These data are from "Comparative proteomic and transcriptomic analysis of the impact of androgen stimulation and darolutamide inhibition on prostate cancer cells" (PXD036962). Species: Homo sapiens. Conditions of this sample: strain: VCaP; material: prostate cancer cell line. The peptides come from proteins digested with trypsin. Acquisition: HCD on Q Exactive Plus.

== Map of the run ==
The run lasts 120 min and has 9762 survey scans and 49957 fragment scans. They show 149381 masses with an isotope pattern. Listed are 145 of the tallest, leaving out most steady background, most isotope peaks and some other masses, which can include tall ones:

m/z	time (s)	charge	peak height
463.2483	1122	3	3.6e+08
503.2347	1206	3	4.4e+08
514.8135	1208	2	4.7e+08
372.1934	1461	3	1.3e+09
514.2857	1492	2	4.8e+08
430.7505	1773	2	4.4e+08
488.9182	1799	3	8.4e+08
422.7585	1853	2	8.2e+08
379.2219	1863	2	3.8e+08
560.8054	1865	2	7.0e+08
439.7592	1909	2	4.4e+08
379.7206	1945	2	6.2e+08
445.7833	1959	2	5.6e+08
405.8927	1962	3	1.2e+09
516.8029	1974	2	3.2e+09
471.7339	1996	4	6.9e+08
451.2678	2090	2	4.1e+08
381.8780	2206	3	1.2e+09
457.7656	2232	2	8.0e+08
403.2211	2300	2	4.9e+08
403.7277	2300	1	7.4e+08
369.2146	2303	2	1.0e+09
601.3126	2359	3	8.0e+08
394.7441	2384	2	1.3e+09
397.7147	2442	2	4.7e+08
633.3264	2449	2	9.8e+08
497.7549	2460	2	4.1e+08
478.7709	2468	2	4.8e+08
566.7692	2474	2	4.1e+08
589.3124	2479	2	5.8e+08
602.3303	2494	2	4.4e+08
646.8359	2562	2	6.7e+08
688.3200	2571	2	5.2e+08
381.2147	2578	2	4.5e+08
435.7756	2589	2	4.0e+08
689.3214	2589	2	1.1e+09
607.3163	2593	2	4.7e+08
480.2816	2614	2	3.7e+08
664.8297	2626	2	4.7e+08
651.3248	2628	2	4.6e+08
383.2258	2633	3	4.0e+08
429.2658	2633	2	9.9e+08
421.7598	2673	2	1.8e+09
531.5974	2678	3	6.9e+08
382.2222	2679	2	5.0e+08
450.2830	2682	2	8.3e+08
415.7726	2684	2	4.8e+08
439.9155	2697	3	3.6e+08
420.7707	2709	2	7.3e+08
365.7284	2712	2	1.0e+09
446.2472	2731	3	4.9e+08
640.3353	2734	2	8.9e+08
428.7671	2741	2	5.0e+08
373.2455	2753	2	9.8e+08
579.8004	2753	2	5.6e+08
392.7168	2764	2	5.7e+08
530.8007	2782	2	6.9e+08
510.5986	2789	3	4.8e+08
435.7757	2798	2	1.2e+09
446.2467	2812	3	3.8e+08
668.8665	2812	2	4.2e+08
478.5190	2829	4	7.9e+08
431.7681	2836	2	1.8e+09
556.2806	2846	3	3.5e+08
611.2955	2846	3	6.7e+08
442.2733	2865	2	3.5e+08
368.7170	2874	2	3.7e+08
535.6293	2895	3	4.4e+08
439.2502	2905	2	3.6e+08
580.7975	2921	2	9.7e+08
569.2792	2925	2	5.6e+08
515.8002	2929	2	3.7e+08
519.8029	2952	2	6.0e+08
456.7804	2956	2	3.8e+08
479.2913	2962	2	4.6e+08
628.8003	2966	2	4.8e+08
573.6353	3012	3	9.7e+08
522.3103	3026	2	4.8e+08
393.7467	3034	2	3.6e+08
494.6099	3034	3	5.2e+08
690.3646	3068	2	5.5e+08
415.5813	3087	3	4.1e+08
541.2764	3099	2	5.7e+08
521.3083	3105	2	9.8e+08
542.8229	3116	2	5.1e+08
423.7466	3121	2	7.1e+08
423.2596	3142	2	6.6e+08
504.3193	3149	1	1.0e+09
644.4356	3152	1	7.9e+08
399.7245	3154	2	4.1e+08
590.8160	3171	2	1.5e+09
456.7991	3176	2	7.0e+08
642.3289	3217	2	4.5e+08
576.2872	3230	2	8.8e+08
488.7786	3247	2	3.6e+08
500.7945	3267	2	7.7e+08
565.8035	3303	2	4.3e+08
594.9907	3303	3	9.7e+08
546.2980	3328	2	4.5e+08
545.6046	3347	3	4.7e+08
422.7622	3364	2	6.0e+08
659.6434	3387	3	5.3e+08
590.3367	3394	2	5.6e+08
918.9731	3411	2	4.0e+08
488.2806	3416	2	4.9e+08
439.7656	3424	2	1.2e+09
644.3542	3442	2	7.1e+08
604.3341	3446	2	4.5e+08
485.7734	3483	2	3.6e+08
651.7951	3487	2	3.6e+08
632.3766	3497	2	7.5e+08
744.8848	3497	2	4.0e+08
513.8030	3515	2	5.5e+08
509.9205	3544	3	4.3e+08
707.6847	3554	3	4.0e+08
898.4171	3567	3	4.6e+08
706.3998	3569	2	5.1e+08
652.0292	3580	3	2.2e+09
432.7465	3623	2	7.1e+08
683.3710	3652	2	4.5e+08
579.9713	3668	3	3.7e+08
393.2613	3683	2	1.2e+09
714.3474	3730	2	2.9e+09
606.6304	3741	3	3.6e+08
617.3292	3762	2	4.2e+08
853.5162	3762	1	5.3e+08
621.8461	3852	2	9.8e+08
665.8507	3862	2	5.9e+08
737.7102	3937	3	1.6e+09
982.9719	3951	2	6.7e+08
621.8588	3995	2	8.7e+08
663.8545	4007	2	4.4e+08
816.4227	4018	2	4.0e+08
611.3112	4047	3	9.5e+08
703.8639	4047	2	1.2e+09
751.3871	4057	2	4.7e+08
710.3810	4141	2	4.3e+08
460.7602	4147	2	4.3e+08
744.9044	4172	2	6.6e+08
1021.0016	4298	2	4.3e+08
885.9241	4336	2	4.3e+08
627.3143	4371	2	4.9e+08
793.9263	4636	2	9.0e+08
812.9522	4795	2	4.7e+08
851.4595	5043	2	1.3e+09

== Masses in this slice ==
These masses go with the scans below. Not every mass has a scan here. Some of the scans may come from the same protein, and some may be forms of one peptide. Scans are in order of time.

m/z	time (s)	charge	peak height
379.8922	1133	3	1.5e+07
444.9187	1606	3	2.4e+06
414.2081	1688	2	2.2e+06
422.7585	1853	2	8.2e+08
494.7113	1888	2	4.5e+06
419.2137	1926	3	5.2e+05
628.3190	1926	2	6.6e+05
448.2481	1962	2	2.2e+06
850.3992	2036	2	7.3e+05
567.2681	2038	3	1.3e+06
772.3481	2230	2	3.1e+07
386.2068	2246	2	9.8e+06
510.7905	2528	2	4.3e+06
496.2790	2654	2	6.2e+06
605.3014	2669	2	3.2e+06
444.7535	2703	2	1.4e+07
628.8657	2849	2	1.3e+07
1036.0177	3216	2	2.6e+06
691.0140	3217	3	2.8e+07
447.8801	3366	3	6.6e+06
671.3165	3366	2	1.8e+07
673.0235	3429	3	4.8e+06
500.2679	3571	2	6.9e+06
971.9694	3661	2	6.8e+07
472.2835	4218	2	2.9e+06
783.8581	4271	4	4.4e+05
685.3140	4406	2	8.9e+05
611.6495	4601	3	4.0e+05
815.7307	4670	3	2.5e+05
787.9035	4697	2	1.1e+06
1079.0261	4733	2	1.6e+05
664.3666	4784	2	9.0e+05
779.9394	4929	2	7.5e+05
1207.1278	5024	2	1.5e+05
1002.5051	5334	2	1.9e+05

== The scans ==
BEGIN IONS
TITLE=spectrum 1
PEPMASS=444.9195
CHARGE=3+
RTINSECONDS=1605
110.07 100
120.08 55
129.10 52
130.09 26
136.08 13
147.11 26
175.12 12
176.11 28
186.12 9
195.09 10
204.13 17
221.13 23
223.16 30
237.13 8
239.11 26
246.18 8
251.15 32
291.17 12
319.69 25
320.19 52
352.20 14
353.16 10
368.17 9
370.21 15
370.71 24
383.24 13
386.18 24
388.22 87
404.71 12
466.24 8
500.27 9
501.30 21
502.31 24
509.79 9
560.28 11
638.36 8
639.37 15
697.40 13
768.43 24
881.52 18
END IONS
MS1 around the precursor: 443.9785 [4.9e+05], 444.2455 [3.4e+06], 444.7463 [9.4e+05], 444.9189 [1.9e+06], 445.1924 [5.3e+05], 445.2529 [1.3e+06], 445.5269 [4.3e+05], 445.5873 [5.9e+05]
Fragment annotation:
ion	m/z
immonium H	110.07
y(1)-H2O+	129.10
y(1)+	147.11
y(1)-NH3+	130.09
y(7)+	768.43
y(8)+	881.52
internal-THL	352.20
y(3)+	383.24
y(6)+	697.40
internal-NTH	353.16
y(9)++	509.79
a(2)+	186.12
internal-NTHL	466.24
y(2)+	246.18
Proposed peptides:
1) VNTHLASVQHVK (99%)
From: tRNA (cytosine(72)-C(5))-methyltransferase NSUN6 (NSUN6, Q8TEA1)

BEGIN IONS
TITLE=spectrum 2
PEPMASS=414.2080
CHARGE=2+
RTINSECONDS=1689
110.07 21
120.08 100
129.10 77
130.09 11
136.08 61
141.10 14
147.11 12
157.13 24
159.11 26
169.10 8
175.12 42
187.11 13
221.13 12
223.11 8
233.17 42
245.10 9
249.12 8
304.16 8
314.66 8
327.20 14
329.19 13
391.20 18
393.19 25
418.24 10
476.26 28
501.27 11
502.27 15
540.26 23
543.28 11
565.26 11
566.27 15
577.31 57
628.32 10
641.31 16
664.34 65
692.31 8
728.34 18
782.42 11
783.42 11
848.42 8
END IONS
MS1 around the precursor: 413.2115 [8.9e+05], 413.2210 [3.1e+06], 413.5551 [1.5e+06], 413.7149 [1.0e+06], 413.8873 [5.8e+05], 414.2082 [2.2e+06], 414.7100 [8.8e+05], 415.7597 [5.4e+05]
Fragment annotation:
ion	m/z
immonium F	120.08
y(6)-CH4SO+	664.34
y(5)-CH4SO+	577.31
y(1)+	175.12
y(4)-CH4SO+	476.26
a(2)+	159.11
y(3)+	393.19
y(4)+	540.26
y(6)+	728.34
y(5)+	641.31
y(3)-CH4SO+	329.19
b(2)+	187.11
b(2)-H2O+	169.10
Proposed peptides:
1) VSTFAM[+15.9949]R (99%)
From: Acyl-coenzyme A thioesterase MBLAC2 (MBLAC2, Q68D91)

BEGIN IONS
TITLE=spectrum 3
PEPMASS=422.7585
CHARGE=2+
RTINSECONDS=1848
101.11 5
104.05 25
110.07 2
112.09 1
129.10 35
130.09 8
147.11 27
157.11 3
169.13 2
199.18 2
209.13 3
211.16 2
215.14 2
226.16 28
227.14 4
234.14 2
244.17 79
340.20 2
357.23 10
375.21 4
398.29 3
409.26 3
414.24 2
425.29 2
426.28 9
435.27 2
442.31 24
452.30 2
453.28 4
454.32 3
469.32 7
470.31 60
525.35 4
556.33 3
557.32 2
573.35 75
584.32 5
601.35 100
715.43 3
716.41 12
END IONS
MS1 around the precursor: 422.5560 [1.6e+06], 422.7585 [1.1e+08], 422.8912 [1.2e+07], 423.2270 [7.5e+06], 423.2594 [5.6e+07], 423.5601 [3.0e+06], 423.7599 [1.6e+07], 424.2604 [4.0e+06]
Fragment annotation:
ion	m/z
b(5)+	601.35
y(2)+	244.17
a(5)+	573.35
b(4)+	470.31
y(1)-H2O+	129.10
y(2)-H2O+	226.16
y(1)+	147.11
immonium M	104.05
a(4)+	442.31
b(3)+	357.23
y(1)-NH3+	130.09
immonium K	101.11
b(5)-NH3+	584.32
b(4)-NH3+	453.28
y(2)-NH3+	227.14
y(3)+	375.21
internal-TI	215.14
prec-NH3++	414.24
b(4)-H2O+	452.30
b(3)-NH3+	340.20
immonium R-NH3	112.09
Proposed peptides:
1) RVTIMPK (99%)
From: Histone H3.1 (H3C1, P68431) (or a close relative)

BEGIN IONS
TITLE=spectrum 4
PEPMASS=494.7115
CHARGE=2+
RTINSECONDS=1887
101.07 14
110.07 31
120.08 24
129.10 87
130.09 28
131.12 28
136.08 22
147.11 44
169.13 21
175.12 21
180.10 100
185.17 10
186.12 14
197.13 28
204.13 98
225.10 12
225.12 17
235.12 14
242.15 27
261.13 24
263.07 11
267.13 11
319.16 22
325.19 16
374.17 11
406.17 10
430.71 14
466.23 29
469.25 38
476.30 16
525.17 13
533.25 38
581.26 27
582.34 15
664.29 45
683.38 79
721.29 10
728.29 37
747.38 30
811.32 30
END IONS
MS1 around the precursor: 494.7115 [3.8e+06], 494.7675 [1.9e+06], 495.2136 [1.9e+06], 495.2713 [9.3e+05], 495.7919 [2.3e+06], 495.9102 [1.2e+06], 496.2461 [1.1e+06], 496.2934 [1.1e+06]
Fragment annotation:
ion	m/z
y(2)+	204.13
y(1)-H2O+	129.10
y(6)-CH4SO+	664.29
y(1)+	147.11
y(6)+	728.29
y(7)-CH4SO+	811.32
y(4)+	466.23
y(1)-NH3+	130.09
b(2)-CH4SO+	197.13
y(5)+	581.26
immonium F	120.08
b(2)+	261.13
y(3)+	319.16
y(2)-H2O+	186.12
internal-M[+15.9949]DFD	525.17
b(6)-CH4SO+	721.29
Proposed peptides:
1) LM[+15.9949]M[+15.9949]DFDGK (99%)
From: RNA-binding protein 47 (RBM47, A0AV96)

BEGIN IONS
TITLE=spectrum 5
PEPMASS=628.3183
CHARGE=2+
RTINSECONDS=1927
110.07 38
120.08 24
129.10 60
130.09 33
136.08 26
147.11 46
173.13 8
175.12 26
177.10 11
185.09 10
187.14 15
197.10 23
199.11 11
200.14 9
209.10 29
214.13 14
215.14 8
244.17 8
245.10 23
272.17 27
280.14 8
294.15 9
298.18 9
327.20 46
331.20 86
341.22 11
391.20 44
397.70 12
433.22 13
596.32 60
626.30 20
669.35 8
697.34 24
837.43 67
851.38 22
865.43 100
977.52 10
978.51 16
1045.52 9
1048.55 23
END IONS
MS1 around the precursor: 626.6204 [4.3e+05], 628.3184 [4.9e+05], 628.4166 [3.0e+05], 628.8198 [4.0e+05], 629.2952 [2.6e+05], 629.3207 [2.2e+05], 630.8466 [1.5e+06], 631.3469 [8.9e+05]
Fragment annotation:
ion	m/z
b(8)+	865.43
a(8)+	837.43
y(1)-H2O+	129.10
prec-CH4SO++	596.32
y(1)+	147.11
y(3)-CH4SO+	327.20
y(3)+	391.20
y(1)-NH3+	130.09
b(6)+	697.34
b(2)-NH3+	197.10
b(5)+	626.30
y(9)-CH4SO+	978.51
b(2)+	214.13
b(8)++	433.22
b(7)++	397.70
y(2)+	294.15
b(10)-CH4SO+	1045.52
a(6)+	669.35
Proposed peptides:
1) GRPWEAPAPM[+15.9949]K (99%)
From: Filamin-binding LIM protein 1 (FBLIM1, Q8WUP2)

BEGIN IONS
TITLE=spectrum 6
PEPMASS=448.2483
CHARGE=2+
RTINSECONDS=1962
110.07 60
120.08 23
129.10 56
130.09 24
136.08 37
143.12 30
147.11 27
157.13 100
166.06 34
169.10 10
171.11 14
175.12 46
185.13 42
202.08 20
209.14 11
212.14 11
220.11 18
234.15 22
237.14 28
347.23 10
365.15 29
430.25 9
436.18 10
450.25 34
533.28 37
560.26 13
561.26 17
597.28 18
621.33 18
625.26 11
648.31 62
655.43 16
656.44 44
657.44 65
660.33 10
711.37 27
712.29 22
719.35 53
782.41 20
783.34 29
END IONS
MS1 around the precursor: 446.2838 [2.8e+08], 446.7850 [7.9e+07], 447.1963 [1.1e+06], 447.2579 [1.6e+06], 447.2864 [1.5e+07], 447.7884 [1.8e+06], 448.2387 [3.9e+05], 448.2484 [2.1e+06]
Fragment annotation:
ion	m/z
a(2)+	157.13
y(1)-H2O+	129.10
b(2)+	185.13
immonium Y	136.08
internal-SNY	365.15
y(6)+	711.37
y(1)+	147.11
y(1)-NH3+	130.09
y(2)+	234.15
y(7)+	782.41
internal-ASNY	436.18
y(3)+	347.23
Proposed peptides:
1) LASNYISK (99%)
From: Acyl-coenzyme A thioesterase MBLAC2 (MBLAC2, Q68D91)

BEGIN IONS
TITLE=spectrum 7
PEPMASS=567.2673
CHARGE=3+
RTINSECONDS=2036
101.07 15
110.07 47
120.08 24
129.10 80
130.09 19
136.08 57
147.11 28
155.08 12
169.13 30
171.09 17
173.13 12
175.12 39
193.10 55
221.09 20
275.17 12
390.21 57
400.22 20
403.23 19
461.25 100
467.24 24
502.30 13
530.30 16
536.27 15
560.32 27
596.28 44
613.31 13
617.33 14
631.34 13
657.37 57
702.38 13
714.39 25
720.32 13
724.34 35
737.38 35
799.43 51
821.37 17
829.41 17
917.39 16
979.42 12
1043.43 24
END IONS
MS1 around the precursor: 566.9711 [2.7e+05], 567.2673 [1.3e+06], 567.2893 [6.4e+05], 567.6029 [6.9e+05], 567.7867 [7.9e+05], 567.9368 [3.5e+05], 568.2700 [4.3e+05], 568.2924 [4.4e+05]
Fragment annotation:
ion	m/z
y(5)+	461.25
y(7)+	657.37
immonium Y	136.08
y(4)+	390.21
b(4)+	596.28
y(1)+	175.12
b(5)+	724.34
y(6)+	560.32
y(8)+	714.39
b(8)+	1043.43
b(3)+	467.24
immonium F	120.08
y(9)+	829.41
immonium Q	101.07
internal-GP	155.08
b(8)-CH4SO+	979.42
Proposed peptides:
1) RFYEQM[+15.9949]N[+0.9840]GPVAGASR (99%)
From: Elongation factor 1-delta (EEF1D, P29692)

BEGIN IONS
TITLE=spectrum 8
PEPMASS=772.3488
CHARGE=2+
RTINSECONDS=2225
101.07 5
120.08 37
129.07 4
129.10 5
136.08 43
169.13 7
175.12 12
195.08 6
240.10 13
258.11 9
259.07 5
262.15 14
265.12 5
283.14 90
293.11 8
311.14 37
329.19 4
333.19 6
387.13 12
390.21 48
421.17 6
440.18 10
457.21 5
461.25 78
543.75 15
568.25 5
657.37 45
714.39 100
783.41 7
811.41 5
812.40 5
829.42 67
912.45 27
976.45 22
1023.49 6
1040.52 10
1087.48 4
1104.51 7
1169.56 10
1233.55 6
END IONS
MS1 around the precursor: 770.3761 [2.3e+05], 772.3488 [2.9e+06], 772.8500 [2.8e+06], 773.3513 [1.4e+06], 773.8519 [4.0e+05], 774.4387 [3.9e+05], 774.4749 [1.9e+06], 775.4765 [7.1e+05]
Relative to scan 7, this peptide measures about 156.10 Da lighter. Shared peaks include scan 7's y(1)+, y(4)+, y(5)+, y(7)+, y(8)+ and y(9)+. Moved by the same mass: that scan's b(3)+ to 311.14 (b(2)+ here), b(4)+ to 440.18 (b(3)+ here).
Fragment annotation:
ion	m/z
y(8)+	714.39
a(2)+	283.14
y(5)+	461.25
y(9)+	829.42
y(4)+	390.21
y(7)+	657.37
immonium Y	136.08
b(2)+	311.14
immonium F	120.08
y(10)-CH4SO+	912.45
y(10)+	976.45
y(11)-H2O++	543.75
y(2)+	262.15
internal-EQ-H2O	240.10
y(1)+	175.12
y(11)-CH4SO+	1040.52
b(3)+	440.18
y(12)-CH4SO+	1169.56
internal-EQ	258.11
internal-YE	293.11
y(11)+	1104.51
y(3)+	333.19
y(12)+	1233.55
internal-YEQ	421.17
internal-YE-CO	265.12
y(9)-H2O+	811.41
y(9)-NH3+	812.40
immonium Q	101.07
internal-AG	129.07
y(7)++	329.19
y(11)-NH3+	1087.48
Proposed peptides:
1) FYEQM[+15.9949]N[+0.9840]GPVAGASR (99%)
From: Elongation factor 1-delta (EEF1D, P29692)

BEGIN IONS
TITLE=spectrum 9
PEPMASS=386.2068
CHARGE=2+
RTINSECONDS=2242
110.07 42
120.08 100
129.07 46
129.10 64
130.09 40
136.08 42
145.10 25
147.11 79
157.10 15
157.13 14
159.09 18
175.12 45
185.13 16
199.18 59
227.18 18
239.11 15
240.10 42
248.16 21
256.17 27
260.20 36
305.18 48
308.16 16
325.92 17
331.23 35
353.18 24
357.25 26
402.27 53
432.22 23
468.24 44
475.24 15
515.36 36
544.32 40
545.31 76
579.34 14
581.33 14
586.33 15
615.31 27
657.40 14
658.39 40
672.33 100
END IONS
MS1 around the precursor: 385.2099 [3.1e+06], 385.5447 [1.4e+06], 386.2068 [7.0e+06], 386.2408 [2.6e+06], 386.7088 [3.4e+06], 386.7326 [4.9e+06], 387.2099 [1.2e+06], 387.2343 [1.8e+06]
Fragment annotation:
ion	m/z
y(6)+	672.33
immonium F	120.08
y(1)+	147.11
a(2)+	129.10
y(3)+	305.18
y(4)+	468.24
immonium Y	136.08
y(1)-NH3+	130.09
y(5)+	615.31
y(2)+	248.16
y(5)++	308.16
b(2)+	157.10
Proposed peptides:
1) VGFYGTK (99%)
From: Dedicator of cytokinesis protein 7 (DOCK7, Q96N67)

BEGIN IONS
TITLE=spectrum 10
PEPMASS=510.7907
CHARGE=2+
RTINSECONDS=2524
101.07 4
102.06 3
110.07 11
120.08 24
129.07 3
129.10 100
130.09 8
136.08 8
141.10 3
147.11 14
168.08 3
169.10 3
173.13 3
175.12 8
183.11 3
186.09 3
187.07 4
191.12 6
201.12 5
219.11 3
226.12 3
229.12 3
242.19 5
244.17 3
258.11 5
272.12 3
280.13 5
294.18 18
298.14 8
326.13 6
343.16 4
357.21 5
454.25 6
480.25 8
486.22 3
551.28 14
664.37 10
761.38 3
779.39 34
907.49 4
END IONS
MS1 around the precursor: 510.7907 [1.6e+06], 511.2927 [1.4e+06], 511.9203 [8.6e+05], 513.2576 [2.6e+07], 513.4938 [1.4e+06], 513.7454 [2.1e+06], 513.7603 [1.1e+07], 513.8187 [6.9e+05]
Fragment annotation:
ion	m/z
y(1)-H2O+	129.10
y(7)+	779.39
immonium F	120.08
y(2)+	294.18
y(5)+	551.28
y(1)+	147.11
y(6)+	664.37
y(4)+	480.25
y(1)-NH3+	130.09
y(8)++	454.25
b(3)+	357.21
b(2)+	242.19
internal-DI-CO	201.12
internal-AGE	258.11
internal-AG-CO	101.07
y(8)+	907.49
internal-GE	187.07
internal-DI	229.12
internal-AG	129.07
y(7)-H2O+	761.38
immonium E	102.06
Proposed peptides:
1) LKDIAGEFK (99%)
From: Atlastin-3 (ATL3, Q6DD88)

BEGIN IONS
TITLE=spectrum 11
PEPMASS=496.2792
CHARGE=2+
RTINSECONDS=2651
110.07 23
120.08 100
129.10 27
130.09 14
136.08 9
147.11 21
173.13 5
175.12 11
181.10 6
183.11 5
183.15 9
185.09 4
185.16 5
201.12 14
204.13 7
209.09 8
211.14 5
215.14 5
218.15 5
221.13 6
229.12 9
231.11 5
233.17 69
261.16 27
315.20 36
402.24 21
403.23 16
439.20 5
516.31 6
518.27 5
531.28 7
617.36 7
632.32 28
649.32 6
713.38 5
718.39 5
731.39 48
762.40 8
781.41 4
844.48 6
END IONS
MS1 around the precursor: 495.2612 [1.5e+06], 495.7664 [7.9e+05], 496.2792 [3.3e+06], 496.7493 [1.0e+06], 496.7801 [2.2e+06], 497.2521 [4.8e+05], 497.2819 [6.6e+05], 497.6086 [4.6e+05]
Fragment annotation:
ion	m/z
immonium F	120.08
a(2)+	233.17
y(7)+	731.39
y(3)+	315.20
y(6)+	632.32
y(1)-H2O+	129.10
b(2)+	261.16
y(1)+	147.11
y(4)+	402.24
y(2)-NH3+	201.12
y(1)-NH3+	130.09
y(5)+	531.28
y(8)+	844.48
y(2)+	218.15
y(7)-H2O+	713.38
internal-SP	185.09
Proposed peptides:
1) FLVTESPAK (99%)
From: Ras association domain-containing protein 3 (RASSF3, Q86WH2)

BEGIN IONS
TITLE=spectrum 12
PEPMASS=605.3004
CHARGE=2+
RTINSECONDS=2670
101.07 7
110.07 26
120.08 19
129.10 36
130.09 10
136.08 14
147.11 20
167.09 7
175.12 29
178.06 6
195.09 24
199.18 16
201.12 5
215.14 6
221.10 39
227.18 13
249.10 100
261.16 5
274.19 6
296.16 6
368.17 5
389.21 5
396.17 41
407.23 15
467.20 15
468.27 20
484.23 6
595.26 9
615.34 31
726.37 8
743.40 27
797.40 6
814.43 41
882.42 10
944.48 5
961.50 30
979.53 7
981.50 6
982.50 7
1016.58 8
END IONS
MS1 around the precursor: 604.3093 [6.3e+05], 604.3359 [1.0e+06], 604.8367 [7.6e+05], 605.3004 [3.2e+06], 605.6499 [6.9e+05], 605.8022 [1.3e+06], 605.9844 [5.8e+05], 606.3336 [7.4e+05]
Fragment annotation:
ion	m/z
b(3)+	396.17
y(7)+	814.43
y(8)+	961.50
y(1)+	175.12
immonium F	120.08
y(7)-NH3+	797.40
y(2)+	274.19
y(8)-NH3+	944.48
a(3)+	368.17
y(3)+	389.21
Proposed peptides:
1) TM[+15.9949]FPNLTDVR (65%)
From: Complement C2 (C2, P06681), if the peptide is right

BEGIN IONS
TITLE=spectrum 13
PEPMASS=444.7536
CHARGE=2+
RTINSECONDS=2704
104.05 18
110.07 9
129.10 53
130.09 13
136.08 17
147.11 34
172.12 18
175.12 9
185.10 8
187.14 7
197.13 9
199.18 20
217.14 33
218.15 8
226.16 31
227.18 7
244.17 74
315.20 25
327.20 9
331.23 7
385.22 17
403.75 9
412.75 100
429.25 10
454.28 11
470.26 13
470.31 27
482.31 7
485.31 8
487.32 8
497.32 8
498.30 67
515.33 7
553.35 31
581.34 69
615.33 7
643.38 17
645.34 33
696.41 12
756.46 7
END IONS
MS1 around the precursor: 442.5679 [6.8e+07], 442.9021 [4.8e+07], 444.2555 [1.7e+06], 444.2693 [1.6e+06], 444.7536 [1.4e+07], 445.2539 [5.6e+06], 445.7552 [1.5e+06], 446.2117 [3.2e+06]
Against scan 3, this peptide measures about 43.99 Da heavier. The peaks in common include scan 3's y(1)+ and y(2)+. Shifted by that mass: that scan's b(5)+ to 645.34.
Fragment annotation:
ion	m/z
prec-CH4SO++	412.75
y(2)+	244.17
b(5)-CH4SO+	581.34
b(4)+	498.30
y(1)-H2O+	129.10
y(1)+	147.11
b(5)+	645.34
y(2)-H2O+	226.16
a(4)+	470.31
immonium M	104.05
b(3)+	385.22
y(1)-NH3+	130.09
y(3)-CH4SO+	327.20
b(1)+	185.10
Proposed peptides:
1) [+27.9949]-RVTIM[+15.9949]PK (85%)
From: Histone H3.1 (H3C1, P68431) (or a close relative)

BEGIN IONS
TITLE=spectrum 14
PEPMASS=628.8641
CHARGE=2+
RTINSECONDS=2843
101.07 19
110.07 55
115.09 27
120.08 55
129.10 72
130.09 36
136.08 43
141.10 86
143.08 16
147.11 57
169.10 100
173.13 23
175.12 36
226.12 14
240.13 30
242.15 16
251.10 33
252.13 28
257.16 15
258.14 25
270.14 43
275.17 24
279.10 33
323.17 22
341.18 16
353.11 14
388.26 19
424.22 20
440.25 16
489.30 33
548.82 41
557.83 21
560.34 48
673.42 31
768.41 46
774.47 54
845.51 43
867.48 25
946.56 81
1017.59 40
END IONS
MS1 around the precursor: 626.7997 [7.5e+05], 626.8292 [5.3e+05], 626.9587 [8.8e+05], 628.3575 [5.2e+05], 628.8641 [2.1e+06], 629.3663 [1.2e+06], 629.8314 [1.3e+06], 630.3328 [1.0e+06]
Fragment annotation:
ion	m/z
internal-AP	169.10
internal-AP-CO	141.10
y(9)+	946.56
y(1)-H2O+	129.10
y(1)+	147.11
y(7)+	774.47
y(5)+	560.34
y(8)+	845.51
internal-PAT	270.14
y(11)-H2O++	548.82
y(10)+	1017.59
y(1)-NH3+	130.09
y(4)+	489.30
y(6)+	673.42
b(3)+	240.13
internal-PAT-H2O	252.13
a(2)+	115.09
y(2)-NH3+	258.14
y(2)+	275.17
y(11)++	557.83
y(3)+	388.26
immonium Q	101.07
internal-LQ	242.15
internal-APAT	341.18
b(2)+	143.08
y(2)-H2O+	257.16
Proposed peptides:
1) AAPATATIATLQK (99%)
From: RNA-binding protein 47 (RBM47, A0AV96)

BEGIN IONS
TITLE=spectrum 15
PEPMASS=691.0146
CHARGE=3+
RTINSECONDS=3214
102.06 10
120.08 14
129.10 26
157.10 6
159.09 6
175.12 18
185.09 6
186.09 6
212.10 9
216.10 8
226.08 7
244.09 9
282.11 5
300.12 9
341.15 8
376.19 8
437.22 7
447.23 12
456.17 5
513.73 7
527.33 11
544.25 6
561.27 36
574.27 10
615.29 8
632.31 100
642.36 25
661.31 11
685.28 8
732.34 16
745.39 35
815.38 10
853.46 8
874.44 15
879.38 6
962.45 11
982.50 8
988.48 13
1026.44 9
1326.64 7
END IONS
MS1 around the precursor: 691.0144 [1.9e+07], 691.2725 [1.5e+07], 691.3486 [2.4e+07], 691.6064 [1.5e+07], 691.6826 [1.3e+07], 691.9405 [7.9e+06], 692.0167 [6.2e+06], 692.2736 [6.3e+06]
Fragment annotation:
ion	m/z
y(6)+	632.31
y(5)+	561.27
y(7)+	745.39
b(5)+	642.36
y(1)+	175.12
y(8)+	874.44
y(9)+	988.48
y(4)+	447.23
b(4)+	527.33
immonium E	102.06
internal-NE	244.09
internal-PN	212.10
internal-PNE	341.15
b(8)+	982.50
internal-PNETNE	685.28
y(3)+	376.19
y(6)-NH3+	615.29
b(7)+	853.46
internal-TN	216.10
internal-NE-H2O	226.08
b(11)+	1326.64
immonium W	159.09
internal-AN	186.09
y(5)-NH3+	544.25
internal-DPNE	456.17
Proposed peptides:
1) KVWLDPNETNEIANANSR (99%)
From: Large ribosomal subunit protein eL19 (RPL19, P84098)

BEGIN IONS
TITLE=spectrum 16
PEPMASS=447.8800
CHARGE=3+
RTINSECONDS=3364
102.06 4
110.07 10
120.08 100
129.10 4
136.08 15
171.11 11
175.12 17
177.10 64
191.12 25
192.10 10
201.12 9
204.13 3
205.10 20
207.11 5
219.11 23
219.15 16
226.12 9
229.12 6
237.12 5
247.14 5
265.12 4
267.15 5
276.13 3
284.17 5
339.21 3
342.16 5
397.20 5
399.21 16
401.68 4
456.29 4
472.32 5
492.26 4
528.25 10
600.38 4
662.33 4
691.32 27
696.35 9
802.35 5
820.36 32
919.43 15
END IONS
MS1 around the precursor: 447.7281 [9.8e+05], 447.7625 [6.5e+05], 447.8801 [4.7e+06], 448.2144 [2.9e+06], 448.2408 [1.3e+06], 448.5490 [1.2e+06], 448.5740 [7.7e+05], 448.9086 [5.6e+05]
Fragment annotation:
ion	m/z
immonium F	120.08
a(2)+	177.10
y(6)+	820.36
y(5)+	691.32
internal-FA-CO	191.12
internal-FA	219.11
b(2)+	205.10
y(1)+	175.12
internal-FV-CO	219.15
y(3)+	399.21
immonium Y	136.08
y(7)+	919.43
y(4)+	528.25
immonium H	110.07
internal-VE-CO	201.12
internal-VE	229.12
y(6)-H2O+	802.35
internal-FV	247.14
immonium E	102.06
y(6)-H2O++	401.68
b(3)+	276.13
Proposed peptides:
1) GFAFVEYESHR (99%)
From: RNA-binding protein 47 (RBM47, A0AV96) (or a close relative)

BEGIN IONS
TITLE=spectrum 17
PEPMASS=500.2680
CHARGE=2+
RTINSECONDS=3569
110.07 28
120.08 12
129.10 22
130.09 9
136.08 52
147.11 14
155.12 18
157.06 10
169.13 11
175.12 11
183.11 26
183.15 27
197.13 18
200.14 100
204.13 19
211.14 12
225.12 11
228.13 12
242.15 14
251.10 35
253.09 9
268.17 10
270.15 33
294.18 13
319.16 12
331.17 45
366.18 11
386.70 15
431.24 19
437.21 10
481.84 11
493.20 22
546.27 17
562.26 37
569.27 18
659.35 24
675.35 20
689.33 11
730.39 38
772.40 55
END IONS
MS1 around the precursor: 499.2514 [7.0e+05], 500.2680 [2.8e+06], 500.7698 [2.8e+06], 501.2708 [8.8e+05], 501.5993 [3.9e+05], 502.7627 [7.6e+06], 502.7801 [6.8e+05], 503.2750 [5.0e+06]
Fragment annotation:
ion	m/z
y(6)+	730.39
b(2)+	270.15
immonium H	110.07
y(5)+	659.35
y(1)-H2O+	129.10
y(3)+	431.24
y(4)+	546.27
y(1)+	147.11
a(2)+	242.15
y(2)+	294.18
immonium F	120.08
internal-LDH	366.18
b(6)-NH3+	689.33
internal-ALDH	437.21
b(1)+	157.06
y(1)-NH3+	130.09
Proposed peptides:
1) [+27.9949]-QLALDHFK (85%)
From: Atlastin-3 (ATL3, Q6DD88)
Probably co-isolated: NLPLGWDGK, charge 2, m/z 500.27; its peaks: y(2)+ 204.13, b(2)+ 228.13, y(3)+ 319.16, y(5)+ 562.26, y(6)+ 675.35, y(7)+ 772.40

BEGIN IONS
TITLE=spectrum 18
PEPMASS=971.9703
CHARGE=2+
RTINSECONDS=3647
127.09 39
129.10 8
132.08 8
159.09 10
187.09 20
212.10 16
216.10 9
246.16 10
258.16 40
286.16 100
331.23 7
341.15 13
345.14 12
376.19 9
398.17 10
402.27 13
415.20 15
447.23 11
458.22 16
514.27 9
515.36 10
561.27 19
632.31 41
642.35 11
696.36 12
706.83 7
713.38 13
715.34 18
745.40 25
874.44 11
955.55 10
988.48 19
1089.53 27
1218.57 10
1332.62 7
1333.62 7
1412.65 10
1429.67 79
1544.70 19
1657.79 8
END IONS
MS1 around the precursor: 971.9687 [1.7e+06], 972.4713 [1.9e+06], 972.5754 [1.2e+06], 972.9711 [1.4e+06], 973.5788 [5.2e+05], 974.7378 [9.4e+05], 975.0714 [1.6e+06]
Relative to scan 15, this peptide measures about 128.10 Da lighter. Recurring here: scan 15's y(3)+, y(4)+, y(5)+, y(6)+, y(7)+, y(8)+ and y(9)+. Moved by the same mass: that scan's b(5)+ to 514.27 (b(4)+ here).
Fragment annotation:
ion	m/z
b(2)+	286.16
y(13)+	1429.67
y(6)+	632.31
a(2)+	258.16
y(10)+	1089.53
y(7)+	745.40
y(5)+	561.27
y(14)+	1544.70
y(9)+	988.48
y(13)++	715.34
internal-TNEI	458.22
internal-PN	212.10
internal-WLD	415.20
internal-PNE	341.15
internal-NET	345.14
y(8)+	874.44
y(4)+	447.23
immonium W	159.09
y(11)+	1218.57
y(13)-NH3+	1412.65
internal-TN	216.10
b(4)+	514.27
y(3)+	376.19
y(15)+	1657.79
y(13)-NH3++	706.83
y(12)+ iso1	1333.62
y(12)+	1332.62
Proposed peptides:
1) VWLDPNETNEIANANSR (99%)
From: Large ribosomal subunit protein eL19 (RPL19, P84098)

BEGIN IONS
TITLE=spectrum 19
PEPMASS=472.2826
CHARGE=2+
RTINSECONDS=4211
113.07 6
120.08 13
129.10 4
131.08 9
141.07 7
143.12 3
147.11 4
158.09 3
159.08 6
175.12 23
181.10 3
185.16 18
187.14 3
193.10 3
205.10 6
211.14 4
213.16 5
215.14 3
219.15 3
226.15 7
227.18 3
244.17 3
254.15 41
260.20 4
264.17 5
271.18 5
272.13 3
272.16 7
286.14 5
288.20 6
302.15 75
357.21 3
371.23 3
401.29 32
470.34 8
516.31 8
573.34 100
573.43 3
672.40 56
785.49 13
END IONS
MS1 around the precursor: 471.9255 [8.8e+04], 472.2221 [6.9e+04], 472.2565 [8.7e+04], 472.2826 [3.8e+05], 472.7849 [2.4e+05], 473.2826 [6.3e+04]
Fragment annotation:
ion	m/z
y(5)+	573.34
y(6)+	672.40
b(3)-H2O+	254.15
y(3)+	401.29
y(1)+	175.12
internal-LV-CO	185.16
y(7)+	785.49
a(2)+	131.08
y(4)+	516.31
b(3)+	272.16
b(2)-H2O+	141.07
b(2)+	159.08
y(2)+	288.20
y(2)-NH3+	271.18
internal-GDI	286.14
internal-LV	213.16
internal-TL	215.14
y(1)-NH3+	158.09
internal-TL-CO	187.14
b(4)+	371.23
a(3)+	244.17
internal-IL	227.18
Proposed peptides:
1) GTLVGDILR (99%)
From: Protein arginine methyltransferase NDUFAF7, mitochondrial (NDUFAF7, Q7L592)

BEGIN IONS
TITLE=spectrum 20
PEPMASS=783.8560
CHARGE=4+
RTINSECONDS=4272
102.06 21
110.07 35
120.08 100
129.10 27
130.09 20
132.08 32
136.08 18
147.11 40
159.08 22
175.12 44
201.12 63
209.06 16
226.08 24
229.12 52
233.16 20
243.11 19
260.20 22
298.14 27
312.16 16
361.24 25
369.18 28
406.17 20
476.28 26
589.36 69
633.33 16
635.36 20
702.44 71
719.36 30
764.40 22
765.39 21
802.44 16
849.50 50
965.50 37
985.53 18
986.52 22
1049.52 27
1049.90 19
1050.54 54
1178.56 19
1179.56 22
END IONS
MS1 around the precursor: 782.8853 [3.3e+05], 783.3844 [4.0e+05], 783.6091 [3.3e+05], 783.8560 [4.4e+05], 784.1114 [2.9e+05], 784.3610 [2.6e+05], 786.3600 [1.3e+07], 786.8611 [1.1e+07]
Fragment annotation:
ion	m/z
immonium F	120.08
y(6)+	702.44
y(5)+	589.36
internal-IS	201.12
internal-LD	229.12
y(7)+	849.50
y(1)+	147.11
immonium H	110.07
y(1)-H2O+	129.10
y(4)+	476.28
y(3)+	361.24
b(2)-NH3+	226.08
y(2)+	260.20
immonium E	102.06
y(1)-NH3+	130.09
b(2)+	243.11
b(18)++	1049.90
Proposed peptides:
1) NQC[+57.0215]TDHGADM[+15.9949]ISIHN[+0.9840]EEENAFILDTLK (60%)
2) NQC[+57.0215]TDHGADM[+15.9949]ISIHNEEEN[+0.9840]AFILDTLK (15%)
3) NQC[+57.0215]TDHGADM[+15.9949]ISIHNEEENAFILDTLK with an M+1 precursor (10%)
From: CD302 antigen (CD302, Q8IX05) (or a close relative)

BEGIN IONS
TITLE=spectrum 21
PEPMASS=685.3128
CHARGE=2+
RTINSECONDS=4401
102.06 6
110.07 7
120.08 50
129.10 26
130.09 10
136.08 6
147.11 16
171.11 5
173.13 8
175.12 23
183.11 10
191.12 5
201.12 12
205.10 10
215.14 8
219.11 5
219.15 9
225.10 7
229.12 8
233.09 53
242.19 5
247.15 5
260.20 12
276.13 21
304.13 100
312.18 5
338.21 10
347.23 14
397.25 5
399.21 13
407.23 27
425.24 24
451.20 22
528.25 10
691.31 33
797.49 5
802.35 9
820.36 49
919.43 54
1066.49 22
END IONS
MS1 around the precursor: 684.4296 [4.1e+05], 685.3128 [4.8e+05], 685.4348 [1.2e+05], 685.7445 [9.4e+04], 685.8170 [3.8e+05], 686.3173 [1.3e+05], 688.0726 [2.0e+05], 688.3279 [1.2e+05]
Compared with scan 16, this peptide measures about 27.99 Da heavier. The peaks in common include scan 16's y(1)+, y(3)+, y(4)+, y(5)+, y(6)+ and y(7)+. Moved by the same mass: scan 16's b(2)+ to 233.09, b(3)+ to 304.13.
Fragment annotation:
ion	m/z
b(3)+	304.13
y(7)+	919.43
b(2)+	233.09
immonium F	120.08
y(6)+	820.36
y(5)+	691.31
y(1)+	175.12
y(8)+	1066.49
b(4)+	451.20
a(3)+	276.13
y(3)+	399.21
internal-VE-CO	201.12
y(4)+	528.25
a(2)+	205.10
y(6)-H2O+	802.35
internal-FV-CO	219.15
internal-VE	229.12
immonium H	110.07
internal-SH	225.10
immonium Y	136.08
immonium E	102.06
internal-FA	219.11
internal-FV	247.15
internal-FA-CO	191.12
Proposed peptides:
1) [+27.9949]-GFAFVEYESHR (90%)
From: RNA-binding protein 47 (RBM47, A0AV96) (or a close relative)

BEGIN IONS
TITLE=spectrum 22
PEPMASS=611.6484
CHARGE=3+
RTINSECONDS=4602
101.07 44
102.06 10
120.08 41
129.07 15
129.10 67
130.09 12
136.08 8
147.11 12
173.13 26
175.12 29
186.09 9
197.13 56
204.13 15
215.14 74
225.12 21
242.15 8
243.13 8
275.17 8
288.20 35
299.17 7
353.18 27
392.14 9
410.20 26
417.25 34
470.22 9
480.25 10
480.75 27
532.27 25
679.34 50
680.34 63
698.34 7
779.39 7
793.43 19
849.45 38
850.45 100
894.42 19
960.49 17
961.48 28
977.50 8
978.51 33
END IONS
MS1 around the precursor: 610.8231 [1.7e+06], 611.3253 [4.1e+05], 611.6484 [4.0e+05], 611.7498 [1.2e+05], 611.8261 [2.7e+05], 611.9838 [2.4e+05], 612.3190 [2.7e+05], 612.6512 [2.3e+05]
Fragment annotation:
ion	m/z
y(1)-H2O+	129.10
immonium Q	101.07
immonium F	120.08
y(8)+	894.42
y(2)+	204.13
y(1)+	147.11
y(1)-NH3+	130.09
immonium E	102.06
b(4)+	470.22
y(3)+	275.17
b(6)+	698.34
y(7)+	779.39
Proposed peptides:
1) [-17.0265]-QTKEEVLKDFEDLAGK (90%)
From: tRNA (guanine(6)-N(2))-methyltransferase THUMP3 (THUMPD3, Q9BV44)
Probably co-isolated: EIQGLFDELR, charge 2, m/z 610.32; its peaks: y(1)+ 175.12, b(2)+ 243.13, y(2)+ 288.20, y(3)+ 417.25, y(4)+ 532.27, y(5)+ 679.34, y(7)+ 849.45, y(8)+ 977.50

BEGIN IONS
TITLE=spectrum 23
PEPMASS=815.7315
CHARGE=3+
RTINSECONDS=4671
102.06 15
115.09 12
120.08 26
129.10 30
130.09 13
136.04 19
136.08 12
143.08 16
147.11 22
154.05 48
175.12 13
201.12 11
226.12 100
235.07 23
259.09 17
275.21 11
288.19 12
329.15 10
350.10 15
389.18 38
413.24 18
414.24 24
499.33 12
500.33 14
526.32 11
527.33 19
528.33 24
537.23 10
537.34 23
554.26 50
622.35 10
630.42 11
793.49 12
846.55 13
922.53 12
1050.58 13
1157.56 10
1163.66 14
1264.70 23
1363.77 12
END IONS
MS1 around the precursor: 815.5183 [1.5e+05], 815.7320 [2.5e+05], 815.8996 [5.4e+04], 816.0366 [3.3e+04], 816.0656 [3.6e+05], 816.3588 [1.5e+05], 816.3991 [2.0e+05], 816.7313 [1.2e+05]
Fragment annotation:
ion	m/z
y(1)-H2O+	129.10
y(10)+	1264.70
b(2)+	235.07
y(1)+	147.11
immonium E	102.06
b(3)+	350.10
y(9)+	1163.66
y(1)-NH3+	130.09
y(8)+	1050.58
y(7)+	922.53
y(11)+	1363.77
immonium Y	136.08
y(6)+	793.49
y(4)-H2O+	499.33
y(5)+	630.42
y(2)+	275.21
Proposed peptides:
1) SM[+15.9949]DSSDLSDGAVTLQEYLELKK (99%)
From: ARF GTPase-activating protein GIT1 (GIT1, Q9Y2X7)

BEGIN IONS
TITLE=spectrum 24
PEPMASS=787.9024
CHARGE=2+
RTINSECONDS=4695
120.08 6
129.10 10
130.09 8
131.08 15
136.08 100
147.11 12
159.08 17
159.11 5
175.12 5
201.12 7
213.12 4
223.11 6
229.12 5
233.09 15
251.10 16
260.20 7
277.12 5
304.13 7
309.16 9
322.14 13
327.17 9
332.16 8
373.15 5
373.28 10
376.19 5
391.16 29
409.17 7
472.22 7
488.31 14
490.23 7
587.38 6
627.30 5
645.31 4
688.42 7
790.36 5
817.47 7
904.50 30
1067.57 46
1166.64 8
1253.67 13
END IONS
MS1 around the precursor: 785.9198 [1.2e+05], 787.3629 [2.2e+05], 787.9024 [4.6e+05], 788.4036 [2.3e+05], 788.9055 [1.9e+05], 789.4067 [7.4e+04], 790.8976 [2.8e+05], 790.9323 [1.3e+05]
Fragment annotation:
ion	m/z
immonium Y	136.08
y(9)+	1067.57
y(8)+	904.50
b(4)-H2O+	391.16
b(2)+	159.08
internal-YS	251.10
internal-YS-H2O	233.09
a(2)+	131.08
y(4)+	488.31
y(11)+	1253.67
b(3)+	322.14
y(1)+	147.11
y(1)-H2O+	129.10
y(3)+	373.28
y(10)+	1166.64
y(1)-NH3+	130.09
y(2)+	260.20
b(3)-H2O+	304.13
b(4)+	409.17
internal-TV	201.12
y(6)+	688.42
b(5)-H2O+	490.23
y(7)+	817.47
internal-YS-CO	223.11
y(5)+	587.38
internal-DL	229.12
Proposed peptides:
1) SAYSVYSETVDLIK (99%)
From: AF4/FMR2 family member 1 (AFF1, P51825)

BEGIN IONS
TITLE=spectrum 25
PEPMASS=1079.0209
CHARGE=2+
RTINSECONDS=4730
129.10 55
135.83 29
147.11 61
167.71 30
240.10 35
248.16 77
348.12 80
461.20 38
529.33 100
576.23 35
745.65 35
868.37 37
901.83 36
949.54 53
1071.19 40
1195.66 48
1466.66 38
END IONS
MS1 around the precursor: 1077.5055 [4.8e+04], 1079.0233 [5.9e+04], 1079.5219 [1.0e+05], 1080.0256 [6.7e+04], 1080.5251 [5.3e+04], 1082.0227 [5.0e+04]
Fragment annotation:
ion	m/z
y(5)+	529.33
b(3)+	348.12
y(2)+	248.16
y(1)+	147.11
y(1)-H2O+	129.10
y(8)+	949.54
y(10)+	1195.66
b(4)+	461.20
b(5)+	576.23
Proposed peptides:
1) [+27.9949]-FGDLDEQEFVYKEPAITK (40%)
From: Dedicator of cytokinesis protein 7 (DOCK7, Q96N67) (or a close relative), if the peptide is right

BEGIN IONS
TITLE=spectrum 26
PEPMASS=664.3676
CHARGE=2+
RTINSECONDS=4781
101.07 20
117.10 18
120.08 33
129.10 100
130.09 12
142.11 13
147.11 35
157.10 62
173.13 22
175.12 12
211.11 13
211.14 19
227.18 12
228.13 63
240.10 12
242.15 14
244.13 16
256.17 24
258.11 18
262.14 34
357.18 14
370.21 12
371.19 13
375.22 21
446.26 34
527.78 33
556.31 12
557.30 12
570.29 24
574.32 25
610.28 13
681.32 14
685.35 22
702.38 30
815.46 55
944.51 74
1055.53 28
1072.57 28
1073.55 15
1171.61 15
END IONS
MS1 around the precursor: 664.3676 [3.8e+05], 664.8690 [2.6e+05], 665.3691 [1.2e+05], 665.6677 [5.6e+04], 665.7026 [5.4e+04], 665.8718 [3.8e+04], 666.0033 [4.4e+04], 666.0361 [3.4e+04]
Fragment annotation:
ion	m/z
a(2)+	129.10
y(8)+	944.51
internal-VQ	228.13
b(2)+	157.10
y(7)+	815.46
y(1)+	147.11
y(2)+	262.14
y(4)+	446.26
y(9)-H2O++	527.78
y(6)+	702.38
y(9)-NH3+	1055.53
y(9)+	1072.57
y(5)+	574.32
b(3)+	256.17
y(6)-NH3+	685.35
y(3)+	375.22
immonium Q	101.07
internal-QE	258.11
y(2)-H2O+	244.13
internal-LQ	242.15
internal-VQE	357.18
y(5)-H2O+	556.31
internal-QE-H2O	240.10
internal-LQQ	370.21
y(5)-NH3+	557.30
y(1)-NH3+	130.09
Proposed peptides:
1) GVVQELQQAIS[+27.9949]K (90%)
From: Elongation factor 1-delta (EEF1D, P29692)

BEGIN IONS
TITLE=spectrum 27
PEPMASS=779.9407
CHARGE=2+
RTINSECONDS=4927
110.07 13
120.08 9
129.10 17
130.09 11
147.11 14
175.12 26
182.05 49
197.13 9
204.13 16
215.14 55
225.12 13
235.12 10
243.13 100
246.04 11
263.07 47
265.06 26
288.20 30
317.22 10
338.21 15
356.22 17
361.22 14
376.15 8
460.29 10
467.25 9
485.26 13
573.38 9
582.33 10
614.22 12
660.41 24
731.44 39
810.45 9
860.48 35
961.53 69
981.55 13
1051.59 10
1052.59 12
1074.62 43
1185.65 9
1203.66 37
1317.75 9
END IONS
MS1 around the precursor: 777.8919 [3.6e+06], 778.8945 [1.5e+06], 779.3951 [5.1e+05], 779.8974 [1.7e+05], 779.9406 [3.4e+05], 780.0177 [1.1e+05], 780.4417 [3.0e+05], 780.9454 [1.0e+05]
Fragment annotation:
ion	m/z
b(2)+	243.13
y(9)+	961.53
a(2)+	215.14
y(10)+	1074.62
y(7)+	731.44
y(11)+	1203.66
y(8)+	860.48
y(1)+	175.12
y(6)+	660.41
b(3)+	356.22
b(3)-H2O+	338.21
y(3)+	361.22
b(4)+	485.26
b(2)-H2O+	225.12
y(4)+	460.29
y(5)+	573.38
y(11)-H2O+	1185.65
b(4)-H2O+	467.25
Proposed peptides:
1) ELIELTEASLVSVR (99%)
From: Zinc finger CCCH-type with G patch domain-containing protein (ZGPAT, Q8N5A5)

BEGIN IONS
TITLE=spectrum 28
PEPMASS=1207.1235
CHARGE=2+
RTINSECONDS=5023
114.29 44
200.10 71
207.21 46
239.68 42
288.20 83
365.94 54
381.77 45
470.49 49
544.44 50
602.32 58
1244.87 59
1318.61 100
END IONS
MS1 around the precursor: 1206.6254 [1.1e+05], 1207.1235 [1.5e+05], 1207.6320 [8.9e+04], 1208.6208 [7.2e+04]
Fragment annotation:
ion	m/z
y(13)+	1318.61
y(2)+	288.20
b(2)+	200.10
y(5)+	602.32
Proposed peptides:
1) AQLQQVELALGAGLDSSEQADLR with an M+1 precursor (55%)
From: Zinc finger CCCH-type with G patch domain-containing protein (ZGPAT, Q8N5A5), if the peptide is right

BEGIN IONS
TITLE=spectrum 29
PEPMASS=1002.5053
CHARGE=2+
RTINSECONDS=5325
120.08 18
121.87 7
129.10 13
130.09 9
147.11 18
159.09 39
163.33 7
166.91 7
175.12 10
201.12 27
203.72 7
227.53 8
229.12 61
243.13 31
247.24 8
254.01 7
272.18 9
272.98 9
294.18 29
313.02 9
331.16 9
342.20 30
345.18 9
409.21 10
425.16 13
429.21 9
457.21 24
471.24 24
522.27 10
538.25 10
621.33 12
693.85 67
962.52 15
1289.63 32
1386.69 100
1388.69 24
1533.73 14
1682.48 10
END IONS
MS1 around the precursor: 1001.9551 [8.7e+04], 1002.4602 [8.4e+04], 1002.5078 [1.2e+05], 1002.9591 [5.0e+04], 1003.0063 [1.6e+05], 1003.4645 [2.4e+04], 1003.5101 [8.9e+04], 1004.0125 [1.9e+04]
Fragment annotation:
ion	m/z
y(12)+	1386.69
y(12)++	693.85
b(2)+	229.12
y(11)+	1289.63
internal-IE	243.13
b(3)+	342.20
a(2)+	201.12
b(4)+	471.24
internal-FPPD	457.21
immonium F	120.08
y(8)+	962.52
internal-PPDD	425.16
y(5)+	621.33
y(4)+	522.27
internal-PPDDI	538.25
y(1)+	175.12
y(2)+	272.18
Proposed peptides:
1) DLIEFPPDDIEVVYSPR (99%)
From: Dedicator of cytokinesis protein 7 (DOCK7, Q96N67)

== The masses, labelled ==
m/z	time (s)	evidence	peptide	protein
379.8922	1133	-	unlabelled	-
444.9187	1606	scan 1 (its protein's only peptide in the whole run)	VNTHLASVQHVK	NSUN6 (rests on one peptide)
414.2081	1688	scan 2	VSTFAM[+15.9949]R	MBLAC2
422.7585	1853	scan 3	RVTIMPK	H3C1 (or a close relative)
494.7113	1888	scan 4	LM[+15.9949]M[+15.9949]DFDGK	RBM47
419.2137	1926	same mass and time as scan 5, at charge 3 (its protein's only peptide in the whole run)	GRPWEAPAPM[+15.9949]K	FBLIM1 (rests on one peptide)
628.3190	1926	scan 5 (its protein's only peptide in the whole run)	GRPWEAPAPM[+15.9949]K	FBLIM1 (rests on one peptide)
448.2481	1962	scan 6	LASNYISK	MBLAC2
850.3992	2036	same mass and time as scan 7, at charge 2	RFYEQM[+15.9949]N[+0.9840]GPVAGASR	EEF1D
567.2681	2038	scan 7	RFYEQM[+15.9949]N[+0.9840]GPVAGASR	EEF1D
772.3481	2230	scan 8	FYEQM[+15.9949]N[+0.9840]GPVAGASR	EEF1D
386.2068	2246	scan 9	VGFYGTK	DOCK7
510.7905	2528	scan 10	LKDIAGEFK	ATL3
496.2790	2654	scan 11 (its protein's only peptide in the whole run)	FLVTESPAK	RASSF3 (rests on one peptide)
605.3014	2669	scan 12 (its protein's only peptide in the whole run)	TM[+15.9949]FPNLTDVR (uncertain)	C2, if the peptide is right (rests on one peptide)
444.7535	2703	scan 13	[+27.9949]-RVTIM[+15.9949]PK	H3C1 (or a close relative)
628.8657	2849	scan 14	AAPATATIATLQK	RBM47
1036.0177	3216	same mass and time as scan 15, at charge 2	KVWLDPNETNEIANANSR	RPL19
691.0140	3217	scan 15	KVWLDPNETNEIANANSR	RPL19
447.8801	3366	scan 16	GFAFVEYESHR	RBM47 (or a close relative)
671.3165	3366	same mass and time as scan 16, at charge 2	GFAFVEYESHR	RBM47 (or a close relative)
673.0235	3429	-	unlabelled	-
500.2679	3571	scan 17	[+27.9949]-QLALDHFK	ATL3
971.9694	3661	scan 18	VWLDPNETNEIANANSR	RPL19
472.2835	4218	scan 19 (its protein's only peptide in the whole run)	GTLVGDILR	NDUFAF7 (rests on one peptide)
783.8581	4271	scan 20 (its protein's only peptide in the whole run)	NQC[+57.0215]TDHGADM[+15.9949]ISIHN[+0.9840]EEENAFILDTLK (uncertain)	CD302 (or a close relative) (rests on one peptide)
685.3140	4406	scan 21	[+27.9949]-GFAFVEYESHR	RBM47 (or a close relative)
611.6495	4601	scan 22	[-17.0265]-QTKEEVLKDFEDLAGK	THUMPD3
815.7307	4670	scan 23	SM[+15.9949]DSSDLSDGAVTLQEYLELKK	GIT1
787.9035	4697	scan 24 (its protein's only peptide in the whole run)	SAYSVYSETVDLIK	AFF1 (rests on one peptide)
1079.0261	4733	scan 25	[+27.9949]-FGDLDEQEFVYKEPAITK (only a guess)	DOCK7 (or a close relative), if the peptide is right
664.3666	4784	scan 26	GVVQELQQAIS[+27.9949]K	EEF1D
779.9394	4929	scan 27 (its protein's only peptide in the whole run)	ELIELTEASLVSVR	ZGPAT (rests on one peptide)
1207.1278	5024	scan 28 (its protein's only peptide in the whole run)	AQLQQVELALGAGLDSSEQADLR with an M+1 precursor (uncertain)	ZGPAT, if the peptide is right (rests on one peptide)
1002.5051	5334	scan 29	DLIEFPPDDIEVVYSPR	DOCK7

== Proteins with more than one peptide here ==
- Scans 2 and 6: 2 peptides of Acyl-coenzyme A thioesterase MBLAC2 (MBLAC2, Q68D91). These scans cover residues 243-250 and 257-263 of its 279 residues.
- Scans 4, 14, 16 and 21: 3 peptides of RNA-binding protein 47 (RBM47, A0AV96). These scans cover residues 102-109, 195-205 and 545-557 of its 593 residues. 1 of the peptides could also come from a close relative.
- Scans 7, 8 and 26: 3 peptides of Elongation factor 1-delta (EEF1D, P29692). These scans cover residues 24-38 and 96-107 of its 281 residues.
- Scans 9 and 29: 2 peptides of Dedicator of cytokinesis protein 7 (DOCK7, Q96N67). These scans cover residues 78-94 and 1845-1851 of its 2140 residues. Scan 25 may belong here too.
- Scans 10 and 17: 2 peptides of Atlastin-3 (ATL3, Q6DD88). These scans cover residues 282-290 and 392-399 of its 541 residues.
- Scans 15 and 18: 2 peptides of Large ribosomal subunit protein eL19 (RPL19, P84098). These scans cover residues 21-38 of its 196 residues.